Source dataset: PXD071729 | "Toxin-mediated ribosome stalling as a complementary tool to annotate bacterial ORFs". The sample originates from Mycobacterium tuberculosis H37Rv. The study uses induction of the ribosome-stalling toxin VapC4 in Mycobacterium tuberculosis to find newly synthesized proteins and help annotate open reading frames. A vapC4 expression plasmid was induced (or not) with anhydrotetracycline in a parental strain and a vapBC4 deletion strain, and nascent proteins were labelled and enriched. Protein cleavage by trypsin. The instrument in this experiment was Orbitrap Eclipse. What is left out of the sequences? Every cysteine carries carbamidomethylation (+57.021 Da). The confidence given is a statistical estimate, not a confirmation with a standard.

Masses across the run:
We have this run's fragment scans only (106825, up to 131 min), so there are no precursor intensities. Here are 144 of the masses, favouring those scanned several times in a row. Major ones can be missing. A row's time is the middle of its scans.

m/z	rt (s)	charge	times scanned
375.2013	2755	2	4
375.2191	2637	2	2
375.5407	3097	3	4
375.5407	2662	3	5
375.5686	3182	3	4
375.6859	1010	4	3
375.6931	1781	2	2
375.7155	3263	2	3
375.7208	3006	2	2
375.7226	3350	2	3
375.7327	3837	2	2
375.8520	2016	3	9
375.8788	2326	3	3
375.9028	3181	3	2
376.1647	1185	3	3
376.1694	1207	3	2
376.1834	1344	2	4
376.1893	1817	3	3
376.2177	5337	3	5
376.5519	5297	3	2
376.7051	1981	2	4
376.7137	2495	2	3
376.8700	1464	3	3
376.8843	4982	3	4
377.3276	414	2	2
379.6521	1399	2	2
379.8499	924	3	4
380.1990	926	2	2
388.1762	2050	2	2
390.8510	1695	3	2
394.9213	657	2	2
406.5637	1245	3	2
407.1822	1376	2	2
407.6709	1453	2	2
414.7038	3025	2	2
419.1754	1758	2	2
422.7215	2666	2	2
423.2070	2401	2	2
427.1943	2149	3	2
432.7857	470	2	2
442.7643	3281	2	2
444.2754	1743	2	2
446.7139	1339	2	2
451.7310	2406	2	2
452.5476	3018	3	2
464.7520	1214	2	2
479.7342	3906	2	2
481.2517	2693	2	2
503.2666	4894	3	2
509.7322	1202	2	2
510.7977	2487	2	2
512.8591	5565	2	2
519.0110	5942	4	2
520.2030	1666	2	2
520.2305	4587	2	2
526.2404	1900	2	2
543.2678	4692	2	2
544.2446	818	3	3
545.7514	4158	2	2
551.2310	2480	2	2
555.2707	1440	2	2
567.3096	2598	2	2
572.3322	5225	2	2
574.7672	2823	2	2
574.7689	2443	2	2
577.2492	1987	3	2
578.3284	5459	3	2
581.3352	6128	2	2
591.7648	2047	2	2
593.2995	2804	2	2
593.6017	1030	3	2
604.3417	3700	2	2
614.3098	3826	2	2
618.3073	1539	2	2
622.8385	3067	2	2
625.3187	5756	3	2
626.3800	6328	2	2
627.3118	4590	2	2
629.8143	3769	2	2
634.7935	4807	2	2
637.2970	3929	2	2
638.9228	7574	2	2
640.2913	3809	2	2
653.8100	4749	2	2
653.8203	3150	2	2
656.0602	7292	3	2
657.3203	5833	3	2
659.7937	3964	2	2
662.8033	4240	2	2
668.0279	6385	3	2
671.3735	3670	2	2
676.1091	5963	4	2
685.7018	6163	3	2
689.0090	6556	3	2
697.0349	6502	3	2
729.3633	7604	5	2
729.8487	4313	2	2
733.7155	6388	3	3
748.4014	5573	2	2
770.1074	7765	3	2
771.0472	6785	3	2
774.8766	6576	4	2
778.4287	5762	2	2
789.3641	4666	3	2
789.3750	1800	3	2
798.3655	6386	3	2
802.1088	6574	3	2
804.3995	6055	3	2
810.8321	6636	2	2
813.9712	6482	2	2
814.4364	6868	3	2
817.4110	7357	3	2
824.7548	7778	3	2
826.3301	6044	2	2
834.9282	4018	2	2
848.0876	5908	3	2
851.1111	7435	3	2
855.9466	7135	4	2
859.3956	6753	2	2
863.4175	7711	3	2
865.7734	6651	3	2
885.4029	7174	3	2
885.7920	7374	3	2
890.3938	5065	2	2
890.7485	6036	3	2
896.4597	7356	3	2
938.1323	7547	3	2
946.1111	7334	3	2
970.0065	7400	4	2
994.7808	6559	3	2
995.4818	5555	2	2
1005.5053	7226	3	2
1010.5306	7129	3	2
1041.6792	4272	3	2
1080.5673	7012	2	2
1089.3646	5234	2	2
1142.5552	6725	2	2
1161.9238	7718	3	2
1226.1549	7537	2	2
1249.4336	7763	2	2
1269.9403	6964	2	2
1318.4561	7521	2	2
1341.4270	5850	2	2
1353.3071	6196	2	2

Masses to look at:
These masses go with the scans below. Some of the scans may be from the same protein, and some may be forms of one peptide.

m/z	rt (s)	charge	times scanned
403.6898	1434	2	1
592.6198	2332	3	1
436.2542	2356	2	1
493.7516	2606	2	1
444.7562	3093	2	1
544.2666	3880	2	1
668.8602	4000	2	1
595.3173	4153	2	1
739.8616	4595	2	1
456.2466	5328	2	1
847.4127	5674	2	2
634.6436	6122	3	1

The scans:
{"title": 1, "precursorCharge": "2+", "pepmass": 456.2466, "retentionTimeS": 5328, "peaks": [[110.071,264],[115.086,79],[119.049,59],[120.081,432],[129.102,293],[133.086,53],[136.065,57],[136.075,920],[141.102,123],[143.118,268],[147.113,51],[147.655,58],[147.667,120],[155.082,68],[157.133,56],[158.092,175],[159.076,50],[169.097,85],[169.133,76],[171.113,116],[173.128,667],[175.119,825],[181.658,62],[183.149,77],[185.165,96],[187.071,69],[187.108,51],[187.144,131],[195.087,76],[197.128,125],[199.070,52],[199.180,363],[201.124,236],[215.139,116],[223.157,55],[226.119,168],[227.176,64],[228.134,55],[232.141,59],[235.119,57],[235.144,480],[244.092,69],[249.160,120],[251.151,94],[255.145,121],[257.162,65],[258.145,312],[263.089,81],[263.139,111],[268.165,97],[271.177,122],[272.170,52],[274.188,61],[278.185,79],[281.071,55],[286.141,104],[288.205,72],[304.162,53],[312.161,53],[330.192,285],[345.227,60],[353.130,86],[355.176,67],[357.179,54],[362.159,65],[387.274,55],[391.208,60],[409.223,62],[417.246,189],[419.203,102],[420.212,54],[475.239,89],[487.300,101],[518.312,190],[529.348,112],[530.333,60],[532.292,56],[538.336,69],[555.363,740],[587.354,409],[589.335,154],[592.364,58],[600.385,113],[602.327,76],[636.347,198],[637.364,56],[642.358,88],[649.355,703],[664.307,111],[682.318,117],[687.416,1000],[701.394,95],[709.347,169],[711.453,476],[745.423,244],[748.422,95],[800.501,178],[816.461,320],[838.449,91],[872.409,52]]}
Proposed peptide: YVMMVLR
Conf.: 0.99
Protein: Decaprenylphosphoryl-2-keto-beta-D-erythro-pentose reductase (dprE2, P9WGS9)
Marked peaks:
ion	m/z
imm. Y	136.08
y1	175.12
y5	649.36
a2	235.14
y4	518.31
y1-NH3	158.09
y2-NH3	271.18
b2	263.14
y6	748.42
y4-NH3^2	251.15
internal MMVL	475.24
y2	288.21
internal VMM	362.16
y3	387.27

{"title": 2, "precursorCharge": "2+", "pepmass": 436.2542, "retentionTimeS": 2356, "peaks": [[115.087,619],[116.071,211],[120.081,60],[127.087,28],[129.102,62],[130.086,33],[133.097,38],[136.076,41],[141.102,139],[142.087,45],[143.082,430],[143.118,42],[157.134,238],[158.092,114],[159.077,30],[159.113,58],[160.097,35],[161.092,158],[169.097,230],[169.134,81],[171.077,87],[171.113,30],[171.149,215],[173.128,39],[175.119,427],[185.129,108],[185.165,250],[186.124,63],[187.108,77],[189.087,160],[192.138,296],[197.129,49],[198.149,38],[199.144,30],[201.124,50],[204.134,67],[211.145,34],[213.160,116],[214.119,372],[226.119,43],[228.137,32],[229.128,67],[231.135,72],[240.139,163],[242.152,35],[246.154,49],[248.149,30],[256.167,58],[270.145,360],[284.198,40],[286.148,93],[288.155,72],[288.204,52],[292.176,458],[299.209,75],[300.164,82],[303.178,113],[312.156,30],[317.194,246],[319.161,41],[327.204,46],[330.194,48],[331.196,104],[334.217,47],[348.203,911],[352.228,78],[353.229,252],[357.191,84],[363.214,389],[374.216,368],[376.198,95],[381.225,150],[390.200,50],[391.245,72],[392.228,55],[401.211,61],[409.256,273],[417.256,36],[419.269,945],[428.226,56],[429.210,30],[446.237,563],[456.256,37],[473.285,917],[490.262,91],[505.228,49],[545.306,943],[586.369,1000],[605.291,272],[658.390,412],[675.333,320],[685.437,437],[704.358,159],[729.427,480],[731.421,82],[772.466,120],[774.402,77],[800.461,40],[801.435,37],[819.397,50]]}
Proposed peptide: AAALVEAAR
Conf.: 0.99
Protein: Possible transcriptional regulatory protein (Rv0452, O53737)
Marked peaks:
ion	m/z
y5	545.31
a2	115.09
y4	446.24
y7	729.43
b2	143.08
y1	175.12
y6	658.39
b3	214.12
y3	317.19
y1-NH3	158.09
y3-NH3	300.16
a4	299.21
y2-NH3	229.13
a3	186.12
y4-H2O	428.23
y2	246.15
b4	327.20
internal ALV	284.20
y8	800.46
y4-NH3	429.21
Likely co-fragmented peptide: VVGLDADGK [z=2] - b2 199.14, y2 204.13, b3 256.17, y3 319.16, y4 390.20, y5 505.23, y7 675.33, y8 774.40

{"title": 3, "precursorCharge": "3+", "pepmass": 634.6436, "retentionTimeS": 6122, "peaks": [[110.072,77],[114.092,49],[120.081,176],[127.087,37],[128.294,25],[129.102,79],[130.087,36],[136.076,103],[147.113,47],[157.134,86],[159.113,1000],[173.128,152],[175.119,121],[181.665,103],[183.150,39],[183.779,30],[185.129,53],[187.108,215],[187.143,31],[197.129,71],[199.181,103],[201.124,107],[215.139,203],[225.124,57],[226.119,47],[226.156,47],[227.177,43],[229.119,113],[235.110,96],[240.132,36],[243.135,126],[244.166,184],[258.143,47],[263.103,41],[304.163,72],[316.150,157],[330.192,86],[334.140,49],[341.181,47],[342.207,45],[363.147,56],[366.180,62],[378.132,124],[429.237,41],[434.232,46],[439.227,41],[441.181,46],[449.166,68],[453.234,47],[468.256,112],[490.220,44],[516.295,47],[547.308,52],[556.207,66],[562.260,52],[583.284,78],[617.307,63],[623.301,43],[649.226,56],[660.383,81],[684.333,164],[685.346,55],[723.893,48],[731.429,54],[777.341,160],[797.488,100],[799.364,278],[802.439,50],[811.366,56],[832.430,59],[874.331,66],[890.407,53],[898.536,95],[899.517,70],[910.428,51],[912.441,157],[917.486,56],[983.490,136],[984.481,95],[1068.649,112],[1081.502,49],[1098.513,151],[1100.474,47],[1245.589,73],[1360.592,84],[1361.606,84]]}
Proposed peptide: SVELIDFDALDTDSHPK
Conf.: 0.99
Protein: Decaprenylphosphoryl-2-keto-beta-D-erythro-pentose reductase (dprE2, P9WGS9)
Marked peaks:
ion	m/z
a2	159.11
y7	799.36
b2	187.11
internal EL-CO	215.14
y2	244.17
imm. F	120.08
y6	684.33
b3	316.15
y8	912.44
y10	1098.51
y9	983.49
internal EL	243.14
internal DFD	378.13
internal VE	229.12
y4	468.26
internal VE-CO	201.12
internal LI-CO	199.18
internal DF-CO	235.11
internal AL-CO	157.13
y12+i	1361.61
y12	1360.59
y1-H2O	129.10
y5	583.28
imm. H	110.07
y11	1245.59
internal DFDA	449.17
internal EL-H2O	225.12
internal AL	185.13
internal FDA	334.14
y1	147.11
y2-H2O	226.16
y4-NH3^2	226.12
y11^2	623.30
internal LI	227.18
b4	429.24
internal DF	263.10
y1-NH3	130.09

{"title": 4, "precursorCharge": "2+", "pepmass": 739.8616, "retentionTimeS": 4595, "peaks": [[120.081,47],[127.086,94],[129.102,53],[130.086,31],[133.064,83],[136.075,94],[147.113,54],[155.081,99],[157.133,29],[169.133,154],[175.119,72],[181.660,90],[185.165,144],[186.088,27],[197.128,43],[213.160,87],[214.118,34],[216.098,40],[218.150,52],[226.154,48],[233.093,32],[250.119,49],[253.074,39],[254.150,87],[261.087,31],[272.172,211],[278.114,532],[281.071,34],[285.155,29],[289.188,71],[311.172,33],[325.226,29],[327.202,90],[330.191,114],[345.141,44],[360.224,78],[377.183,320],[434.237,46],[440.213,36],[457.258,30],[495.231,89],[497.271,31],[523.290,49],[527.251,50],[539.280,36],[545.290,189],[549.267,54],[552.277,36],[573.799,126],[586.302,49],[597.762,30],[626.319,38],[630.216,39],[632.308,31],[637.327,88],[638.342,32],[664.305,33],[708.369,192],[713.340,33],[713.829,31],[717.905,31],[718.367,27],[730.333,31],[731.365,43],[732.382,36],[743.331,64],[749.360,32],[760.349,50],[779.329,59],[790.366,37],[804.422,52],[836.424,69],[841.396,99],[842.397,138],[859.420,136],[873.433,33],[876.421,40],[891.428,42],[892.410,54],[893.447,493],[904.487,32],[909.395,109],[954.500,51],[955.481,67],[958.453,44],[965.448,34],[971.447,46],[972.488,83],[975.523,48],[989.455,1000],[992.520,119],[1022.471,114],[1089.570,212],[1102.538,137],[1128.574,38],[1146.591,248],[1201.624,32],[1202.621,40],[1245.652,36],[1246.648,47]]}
Proposed peptide: YNVLPLDDDTASR
Conf.: 0.99
Protein: Possible arylsulfatase AtsD (Aryl-sulfate sulphohydrolase) (Arylsulphatase) (atsD, I6XVW9)
Marked peaks:
ion	m/z
y9	989.46
b2	278.11
b3	377.18
y10	1102.54
imm. Y	136.08
y9^2	495.23
y1	175.12
y5	549.27
y8	892.41
a2	250.12
y9-H2O	971.45
y4	434.24
b2-NH3	261.09
Likely co-fragmented peptide: LVNTSSEAGLVGPVGQANYAAAK [z=3] - y1 147.11, b2 213.16, y2 218.15, y3 289.19, b3 327.20, y4 360.22, y5 523.29, y6 637.33, y7 708.37, y8 836.42, b9 859.42, y9 893.45, y10 992.52, y11 1089.57, y12 1146.59

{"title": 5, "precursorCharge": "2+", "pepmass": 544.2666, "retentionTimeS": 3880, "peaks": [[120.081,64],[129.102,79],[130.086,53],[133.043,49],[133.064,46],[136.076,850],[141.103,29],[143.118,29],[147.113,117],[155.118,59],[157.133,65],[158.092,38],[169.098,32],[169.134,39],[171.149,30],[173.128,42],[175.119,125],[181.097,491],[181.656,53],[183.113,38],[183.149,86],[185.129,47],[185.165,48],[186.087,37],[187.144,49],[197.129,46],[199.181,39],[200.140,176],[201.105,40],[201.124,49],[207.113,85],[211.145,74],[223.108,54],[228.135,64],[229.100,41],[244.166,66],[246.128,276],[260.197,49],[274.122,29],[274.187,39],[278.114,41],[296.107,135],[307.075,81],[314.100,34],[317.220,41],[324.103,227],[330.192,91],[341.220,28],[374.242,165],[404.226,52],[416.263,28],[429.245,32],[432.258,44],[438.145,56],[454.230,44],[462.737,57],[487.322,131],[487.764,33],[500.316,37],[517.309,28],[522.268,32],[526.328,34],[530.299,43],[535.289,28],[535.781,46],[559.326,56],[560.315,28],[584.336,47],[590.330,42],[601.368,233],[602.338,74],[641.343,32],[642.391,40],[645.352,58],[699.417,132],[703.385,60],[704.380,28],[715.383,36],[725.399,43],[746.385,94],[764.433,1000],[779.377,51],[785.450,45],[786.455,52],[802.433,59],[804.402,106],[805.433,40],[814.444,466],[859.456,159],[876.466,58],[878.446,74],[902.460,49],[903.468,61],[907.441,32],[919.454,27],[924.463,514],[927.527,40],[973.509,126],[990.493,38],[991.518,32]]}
Proposed peptide: YCYNLGGIK
Conf.: 0.99
Protein: Possible arylsulfatase AtsD (Aryl-sulfate sulphohydrolase) (Arylsulphatase) (atsD, I6XVW9)
Marked peaks:
ion	m/z
y7	764.43
imm. Y	136.08
y8	924.46
y6	601.37
b2	324.10
y4	374.24
a2	296.11
y5	487.32
y1	147.11
y1-H2O	129.10
y5^2	244.17
internal LGG	228.14
y8^2	462.74
internal CYN	438.15
y1-NH3	130.09
imm. C(cam)	133.04
y2	260.20
y6-NH3	584.34
y3	317.22
y8-NH3	907.44
internal LGGI	341.22

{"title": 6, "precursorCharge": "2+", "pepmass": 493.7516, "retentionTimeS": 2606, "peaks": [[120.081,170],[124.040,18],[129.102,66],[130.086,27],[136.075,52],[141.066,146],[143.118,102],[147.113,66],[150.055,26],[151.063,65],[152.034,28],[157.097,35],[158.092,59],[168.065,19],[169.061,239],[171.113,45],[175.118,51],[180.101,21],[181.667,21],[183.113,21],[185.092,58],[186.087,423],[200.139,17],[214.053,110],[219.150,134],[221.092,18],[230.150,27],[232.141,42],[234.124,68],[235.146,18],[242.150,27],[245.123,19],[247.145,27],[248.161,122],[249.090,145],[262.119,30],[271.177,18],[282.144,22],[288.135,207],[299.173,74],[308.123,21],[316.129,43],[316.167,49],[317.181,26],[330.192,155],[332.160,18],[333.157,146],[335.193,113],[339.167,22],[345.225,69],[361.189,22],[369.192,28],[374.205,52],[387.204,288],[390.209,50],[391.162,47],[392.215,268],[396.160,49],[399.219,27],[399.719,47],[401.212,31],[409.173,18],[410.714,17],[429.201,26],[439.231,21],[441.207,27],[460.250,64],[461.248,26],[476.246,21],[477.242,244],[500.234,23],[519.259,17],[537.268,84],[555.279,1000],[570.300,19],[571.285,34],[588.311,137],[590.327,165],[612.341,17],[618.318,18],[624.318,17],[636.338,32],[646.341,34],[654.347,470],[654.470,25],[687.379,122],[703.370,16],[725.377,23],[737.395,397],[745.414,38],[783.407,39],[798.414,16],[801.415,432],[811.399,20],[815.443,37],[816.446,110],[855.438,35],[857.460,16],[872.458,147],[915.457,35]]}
Proposed peptide: ANFVYGSTK
Conf.: 0.99
Protein: Decaprenylphosphoryl-2-keto-beta-D-erythro-pentose reductase (dprE2, P9WGS9)
Marked peaks:
ion	m/z
y5	555.28
y6	654.35
y7	801.42
b2	186.09
y4	392.22
b2-NH3	169.06
imm. F	120.08
b3	333.16
internal FV-CO	219.15
y2	248.16
y3	335.19
y5-H2O	537.27
internal NF-CO	234.12
y1	147.11
y1-H2O	129.10
a2	158.09
y4-H2O	374.21
imm. Y	136.08
b3-NH3	316.13
y7-H2O	783.41
y8	915.46
y6-H2O	636.34
y7^2	401.21
internal NF	262.12
y1-NH3	130.09
y2-H2O	230.15
internal FV	247.15
y3-H2O	317.18
internal NFV	361.19
internal YGS	308.12
internal YGST	409.17
internal YG	221.09
Likely co-fragmented peptide: IGQVQDIGR [z=2] - b2 171.11, y1 175.12, y2 232.14, b3 299.17, y3 345.23, y4 460.25, y5 588.31, y6 687.38, y7 815.44, y8 872.46

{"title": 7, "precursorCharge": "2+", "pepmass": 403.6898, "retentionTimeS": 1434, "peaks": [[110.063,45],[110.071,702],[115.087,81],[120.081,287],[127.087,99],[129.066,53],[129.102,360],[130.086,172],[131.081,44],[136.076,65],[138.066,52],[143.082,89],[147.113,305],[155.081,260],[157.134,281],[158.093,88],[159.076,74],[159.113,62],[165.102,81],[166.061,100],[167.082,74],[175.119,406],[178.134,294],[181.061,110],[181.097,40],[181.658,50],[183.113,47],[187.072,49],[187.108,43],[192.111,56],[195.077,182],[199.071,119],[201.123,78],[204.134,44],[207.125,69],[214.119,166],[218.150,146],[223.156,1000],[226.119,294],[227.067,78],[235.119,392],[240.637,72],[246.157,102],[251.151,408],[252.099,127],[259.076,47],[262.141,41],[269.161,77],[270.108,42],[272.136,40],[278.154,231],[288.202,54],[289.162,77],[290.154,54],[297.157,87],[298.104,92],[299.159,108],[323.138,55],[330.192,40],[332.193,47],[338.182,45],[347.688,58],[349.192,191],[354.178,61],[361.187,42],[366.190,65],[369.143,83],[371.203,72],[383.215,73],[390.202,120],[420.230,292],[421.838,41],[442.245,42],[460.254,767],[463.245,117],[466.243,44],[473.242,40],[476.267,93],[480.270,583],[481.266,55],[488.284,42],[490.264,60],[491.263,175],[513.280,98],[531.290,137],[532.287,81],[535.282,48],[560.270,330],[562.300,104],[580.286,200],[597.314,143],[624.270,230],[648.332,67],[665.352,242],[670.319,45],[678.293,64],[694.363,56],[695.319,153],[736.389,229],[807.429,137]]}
Proposed peptide: EDAAAAMK
Conf.: 0.90
Protein: Decaprenylphosphoryl-2-keto-beta-D-erythro-pentose reductase (dprE2, P9WGS9)
Marked peaks:
ion	m/z
y1-H2O	129.10
y1	147.11
y4	420.23
y2	278.15
y3	349.19
y5	491.26
y1-NH3	130.09
y6	562.30
b3-H2O	298.10
b4-H2O	369.14
b2-H2O	227.07
Likely co-fragmented peptide: HIPGAAGQPHAR [z=3] - y1 175.12, y2 246.16, b2 251.15, y3 383.22, y4 480.27, y6 665.35, y7 736.39, y8 807.43

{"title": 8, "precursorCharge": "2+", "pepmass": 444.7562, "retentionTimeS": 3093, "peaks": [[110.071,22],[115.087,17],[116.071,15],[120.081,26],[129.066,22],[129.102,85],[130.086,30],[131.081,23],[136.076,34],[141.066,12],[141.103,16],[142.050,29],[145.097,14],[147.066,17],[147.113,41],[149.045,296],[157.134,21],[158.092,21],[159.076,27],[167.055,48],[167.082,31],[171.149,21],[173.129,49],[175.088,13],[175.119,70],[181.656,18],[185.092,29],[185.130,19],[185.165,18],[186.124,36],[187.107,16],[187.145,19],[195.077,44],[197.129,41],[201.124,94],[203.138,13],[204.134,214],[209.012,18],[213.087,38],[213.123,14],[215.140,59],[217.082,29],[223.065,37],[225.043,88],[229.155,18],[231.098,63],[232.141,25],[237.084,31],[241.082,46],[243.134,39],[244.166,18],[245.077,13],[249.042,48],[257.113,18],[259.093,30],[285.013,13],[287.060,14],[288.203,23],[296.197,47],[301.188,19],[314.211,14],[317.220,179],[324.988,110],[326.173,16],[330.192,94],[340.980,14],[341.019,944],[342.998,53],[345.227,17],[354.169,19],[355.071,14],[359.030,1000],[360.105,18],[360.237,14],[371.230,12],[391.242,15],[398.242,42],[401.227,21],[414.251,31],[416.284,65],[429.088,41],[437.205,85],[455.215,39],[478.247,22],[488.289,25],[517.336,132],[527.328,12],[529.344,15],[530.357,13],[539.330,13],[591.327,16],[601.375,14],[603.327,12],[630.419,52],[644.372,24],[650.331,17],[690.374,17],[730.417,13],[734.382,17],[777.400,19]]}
Proposed peptide: EEITVIGK
Conf.: 0.99
Protein: Uncharacterized protein Rv1265 (Rv1265, P9WM49)
Marked peaks:
ion	m/z
y2	204.13
y3	317.22
y5	517.34
y1-H2O	129.10
y4	416.28
a2	231.10
y6	630.42
b2-H2O	241.08
y1	147.11
b4-H2O	455.22
y2-H2O	186.12
b2	259.09
y1-NH3	130.09
b3-H2O	354.17
y2-NH3	187.11
y7-H2O^2	371.23

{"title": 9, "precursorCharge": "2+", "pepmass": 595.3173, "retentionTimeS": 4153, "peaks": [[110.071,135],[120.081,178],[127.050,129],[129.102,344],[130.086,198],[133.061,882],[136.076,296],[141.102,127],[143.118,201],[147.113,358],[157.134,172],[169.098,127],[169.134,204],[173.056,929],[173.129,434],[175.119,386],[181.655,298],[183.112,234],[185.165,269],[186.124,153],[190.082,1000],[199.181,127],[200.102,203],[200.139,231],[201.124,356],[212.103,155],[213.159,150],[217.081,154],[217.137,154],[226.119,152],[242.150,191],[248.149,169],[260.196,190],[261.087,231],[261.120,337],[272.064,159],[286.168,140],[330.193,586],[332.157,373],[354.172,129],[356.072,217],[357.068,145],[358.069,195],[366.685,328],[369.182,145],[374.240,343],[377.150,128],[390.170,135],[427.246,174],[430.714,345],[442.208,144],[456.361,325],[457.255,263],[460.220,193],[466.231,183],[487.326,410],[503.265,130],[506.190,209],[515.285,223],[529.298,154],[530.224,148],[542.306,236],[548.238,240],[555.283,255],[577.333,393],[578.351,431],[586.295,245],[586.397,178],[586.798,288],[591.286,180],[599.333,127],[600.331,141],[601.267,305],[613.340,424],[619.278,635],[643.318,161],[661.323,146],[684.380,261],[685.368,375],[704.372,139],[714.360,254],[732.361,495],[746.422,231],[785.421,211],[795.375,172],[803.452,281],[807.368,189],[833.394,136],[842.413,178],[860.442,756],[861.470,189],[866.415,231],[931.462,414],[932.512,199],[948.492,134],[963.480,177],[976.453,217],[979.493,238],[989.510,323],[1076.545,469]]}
Proposed peptide: LSENCVLNLK
Conf.: 0.99
Protein: Possible arylsulfatase AtsD (Aryl-sulfate sulphohydrolase) (Arylsulphatase) (atsD, I6XVW9)
Marked peaks:
ion	m/z
y9	1076.55
a2	173.13
y4	487.33
y1	147.11
b2	201.12
y1-H2O	129.10
y3	374.24
y8	989.51
precursor-NH3^2	586.80
b2-H2O	183.11
y6	746.42
y1-NH3	130.09
y2	260.20
y5	586.40

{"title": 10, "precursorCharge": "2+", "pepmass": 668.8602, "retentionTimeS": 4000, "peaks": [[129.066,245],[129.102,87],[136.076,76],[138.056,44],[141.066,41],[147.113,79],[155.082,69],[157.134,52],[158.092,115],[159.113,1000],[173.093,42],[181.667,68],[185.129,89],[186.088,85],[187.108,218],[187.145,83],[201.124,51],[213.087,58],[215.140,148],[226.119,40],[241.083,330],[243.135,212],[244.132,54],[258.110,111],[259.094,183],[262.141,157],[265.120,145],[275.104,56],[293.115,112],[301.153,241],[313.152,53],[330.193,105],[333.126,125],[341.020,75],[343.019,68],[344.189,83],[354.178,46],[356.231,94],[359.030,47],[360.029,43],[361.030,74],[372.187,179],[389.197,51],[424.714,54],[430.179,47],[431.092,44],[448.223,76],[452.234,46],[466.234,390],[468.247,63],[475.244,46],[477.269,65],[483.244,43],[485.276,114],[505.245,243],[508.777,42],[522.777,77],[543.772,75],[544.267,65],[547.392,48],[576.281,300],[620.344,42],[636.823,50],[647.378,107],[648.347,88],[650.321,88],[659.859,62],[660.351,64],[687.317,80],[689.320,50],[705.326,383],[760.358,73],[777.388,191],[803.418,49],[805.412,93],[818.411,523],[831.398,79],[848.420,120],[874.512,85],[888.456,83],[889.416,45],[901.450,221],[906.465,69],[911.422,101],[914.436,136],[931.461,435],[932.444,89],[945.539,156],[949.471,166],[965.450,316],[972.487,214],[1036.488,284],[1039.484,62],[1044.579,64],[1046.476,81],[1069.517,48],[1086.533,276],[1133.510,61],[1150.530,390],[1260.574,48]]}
Proposed peptide: EYVANLAVTASAK
Conf.: 0.90
Protein: Decaprenylphosphoryl-2-keto-beta-D-erythro-pentose reductase (dprE2, P9WGS9)
Marked peaks:
ion	m/z
y10	945.54
a2	265.12
b2	293.12
y7	647.38
y1-H2O	129.10
y9	874.51
y1	147.11
imm. Y	136.08
y5	477.27
precursor-NH3^2	660.35
precursor-H2O^2	659.86
b2-H2O	275.10
y2-NH3	201.12
Likely co-fragmented peptide: SVNAM[+15.9949]LEAGWDK [z=2] - b2 187.11, y2 262.14, b3 301.15, b4 372.19, y3 448.22, y4 505.25, y5 576.28, y6 705.33, y7 818.41, b9 889.42, y8 965.45, y9 1036.49, y10 1150.53

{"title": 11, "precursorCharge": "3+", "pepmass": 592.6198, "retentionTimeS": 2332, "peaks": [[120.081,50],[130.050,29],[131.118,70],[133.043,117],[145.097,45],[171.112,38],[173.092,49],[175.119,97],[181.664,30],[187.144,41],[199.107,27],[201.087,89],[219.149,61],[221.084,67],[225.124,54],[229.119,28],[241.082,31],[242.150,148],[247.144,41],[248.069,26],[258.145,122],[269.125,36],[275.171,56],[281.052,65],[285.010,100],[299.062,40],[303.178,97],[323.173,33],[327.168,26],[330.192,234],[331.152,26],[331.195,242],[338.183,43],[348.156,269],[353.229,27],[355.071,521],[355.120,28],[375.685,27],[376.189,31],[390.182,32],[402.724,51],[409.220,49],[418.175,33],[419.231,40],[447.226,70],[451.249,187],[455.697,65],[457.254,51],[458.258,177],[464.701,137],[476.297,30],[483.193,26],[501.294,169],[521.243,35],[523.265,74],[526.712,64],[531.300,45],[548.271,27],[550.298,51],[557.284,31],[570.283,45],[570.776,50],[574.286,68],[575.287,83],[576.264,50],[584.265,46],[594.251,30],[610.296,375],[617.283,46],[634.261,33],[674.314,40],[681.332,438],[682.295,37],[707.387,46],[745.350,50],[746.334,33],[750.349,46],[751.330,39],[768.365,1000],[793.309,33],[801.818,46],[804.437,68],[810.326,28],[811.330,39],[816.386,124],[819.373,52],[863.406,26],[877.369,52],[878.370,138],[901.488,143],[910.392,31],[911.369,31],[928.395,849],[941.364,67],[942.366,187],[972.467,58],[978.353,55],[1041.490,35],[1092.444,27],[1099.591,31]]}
Proposed peptide: [+42.0106]-SETSETPTPPPHQTPK
Conf.: 0.90
Protein: Conserved hypothetical proline rich protein (Rv3706c, I6X849)
Marked peaks:
ion	m/z
y8^2	451.25
y8	901.49
y7	804.44
y10^2	550.30
y7^2	402.72
y6	707.39
b2-H2O	241.08
y10	1099.59
b1	130.05
Likely co-fragmented peptide: SGLCSASNAYR [z=2] - y1 175.12, b3 258.15, y2 338.18, y3 409.22, b4 418.18, y4 523.27, y5 610.30, y6 681.33, y7 768.37, y8 928.40

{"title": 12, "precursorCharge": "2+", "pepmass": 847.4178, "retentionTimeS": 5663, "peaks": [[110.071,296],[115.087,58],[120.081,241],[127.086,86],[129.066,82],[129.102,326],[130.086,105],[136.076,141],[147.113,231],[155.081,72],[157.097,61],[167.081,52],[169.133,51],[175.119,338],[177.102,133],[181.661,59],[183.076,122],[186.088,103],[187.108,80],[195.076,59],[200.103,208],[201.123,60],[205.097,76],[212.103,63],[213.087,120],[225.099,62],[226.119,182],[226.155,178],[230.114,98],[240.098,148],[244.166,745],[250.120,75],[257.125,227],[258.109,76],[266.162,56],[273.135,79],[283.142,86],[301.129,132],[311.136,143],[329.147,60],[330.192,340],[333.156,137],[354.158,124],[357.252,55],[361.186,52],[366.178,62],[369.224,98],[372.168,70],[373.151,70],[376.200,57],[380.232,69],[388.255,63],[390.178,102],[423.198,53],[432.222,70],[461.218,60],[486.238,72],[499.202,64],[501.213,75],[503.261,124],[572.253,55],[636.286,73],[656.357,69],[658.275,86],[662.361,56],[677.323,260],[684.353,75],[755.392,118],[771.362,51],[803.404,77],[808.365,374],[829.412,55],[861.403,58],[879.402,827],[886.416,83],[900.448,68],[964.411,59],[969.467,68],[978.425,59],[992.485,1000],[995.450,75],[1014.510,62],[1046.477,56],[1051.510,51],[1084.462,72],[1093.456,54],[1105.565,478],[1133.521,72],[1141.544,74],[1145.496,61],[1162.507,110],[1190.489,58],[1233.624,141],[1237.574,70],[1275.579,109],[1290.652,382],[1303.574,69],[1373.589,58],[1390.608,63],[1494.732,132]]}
Proposed peptide: AQGFGQIIAMSSAAGER
Conf.: 0.99
Protein: Decaprenylphosphoryl-2-keto-beta-D-erythro-pentose reductase (dprE2, P9WGS9)
Marked peaks:
ion	m/z
y10	992.49
y9	879.40
y11	1105.57
y13	1290.65
y8	808.37
y1	175.12
y7	677.32
imm. F	120.08
b3	257.13
b2	200.10
b3-NH3	240.10
y12	1233.62
internal QGF	333.16
internal GF-CO	177.10
y15	1494.73
y5	503.26
b2-NH3	183.08
internal QG	186.09
internal QGFG	390.18
internal SAA	230.11
internal AG	129.07
internal GF	205.10
internal AGE	258.11
b7-H2O	684.35
y5-NH3	486.24
y4	432.22
internal SAA-H2O	212.10
internal AAGE	329.15
b5	461.22
b6-NH3	572.25
y3	361.19

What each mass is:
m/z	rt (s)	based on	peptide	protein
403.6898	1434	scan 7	EDAAAAMK	dprE2
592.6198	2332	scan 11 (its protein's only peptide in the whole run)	[+42.0106]-SETSETPTPPPHQTPK	Conserved hypothetical proline rich protein (I6X849) (rests on one peptide)
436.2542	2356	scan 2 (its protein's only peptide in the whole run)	AAALVEAAR	Possible transcriptional regulatory protein (O53737) (rests on one peptide)
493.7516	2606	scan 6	ANFVYGSTK	dprE2
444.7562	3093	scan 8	EEITVIGK	Rv1265
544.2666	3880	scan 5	YCYNLGGIK	atsD
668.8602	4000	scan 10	EYVANLAVTASAK	dprE2
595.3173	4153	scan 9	LSENCVLNLK	atsD
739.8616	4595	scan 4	YNVLPLDDDTASR	atsD
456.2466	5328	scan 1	YVMMVLR	dprE2
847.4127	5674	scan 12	AQGFGQIIAMSSAAGER	dprE2
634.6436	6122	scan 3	SVELIDFDALDTDSHPK	dprE2

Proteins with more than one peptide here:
- Scans 1, 3, 6, 7, 10 and 12: 6 peptides of Decaprenylphosphoryl-2-keto-beta-D-erythro-pentose reductase (dprE2, P9WGS9). These scans cover residues 49-56, 62-78, 136-152, 156-164, 211-223 and 236-242 of its 254 residues.
- Scans 4, 5 and 9: 3 peptides of Possible arylsulfatase AtsD (Aryl-sulfate sulphohydrolase) (Arylsulphatase) (atsD, I6XVW9). These scans cover residues 572-584, 610-619 and 661-669 of its 787 residues.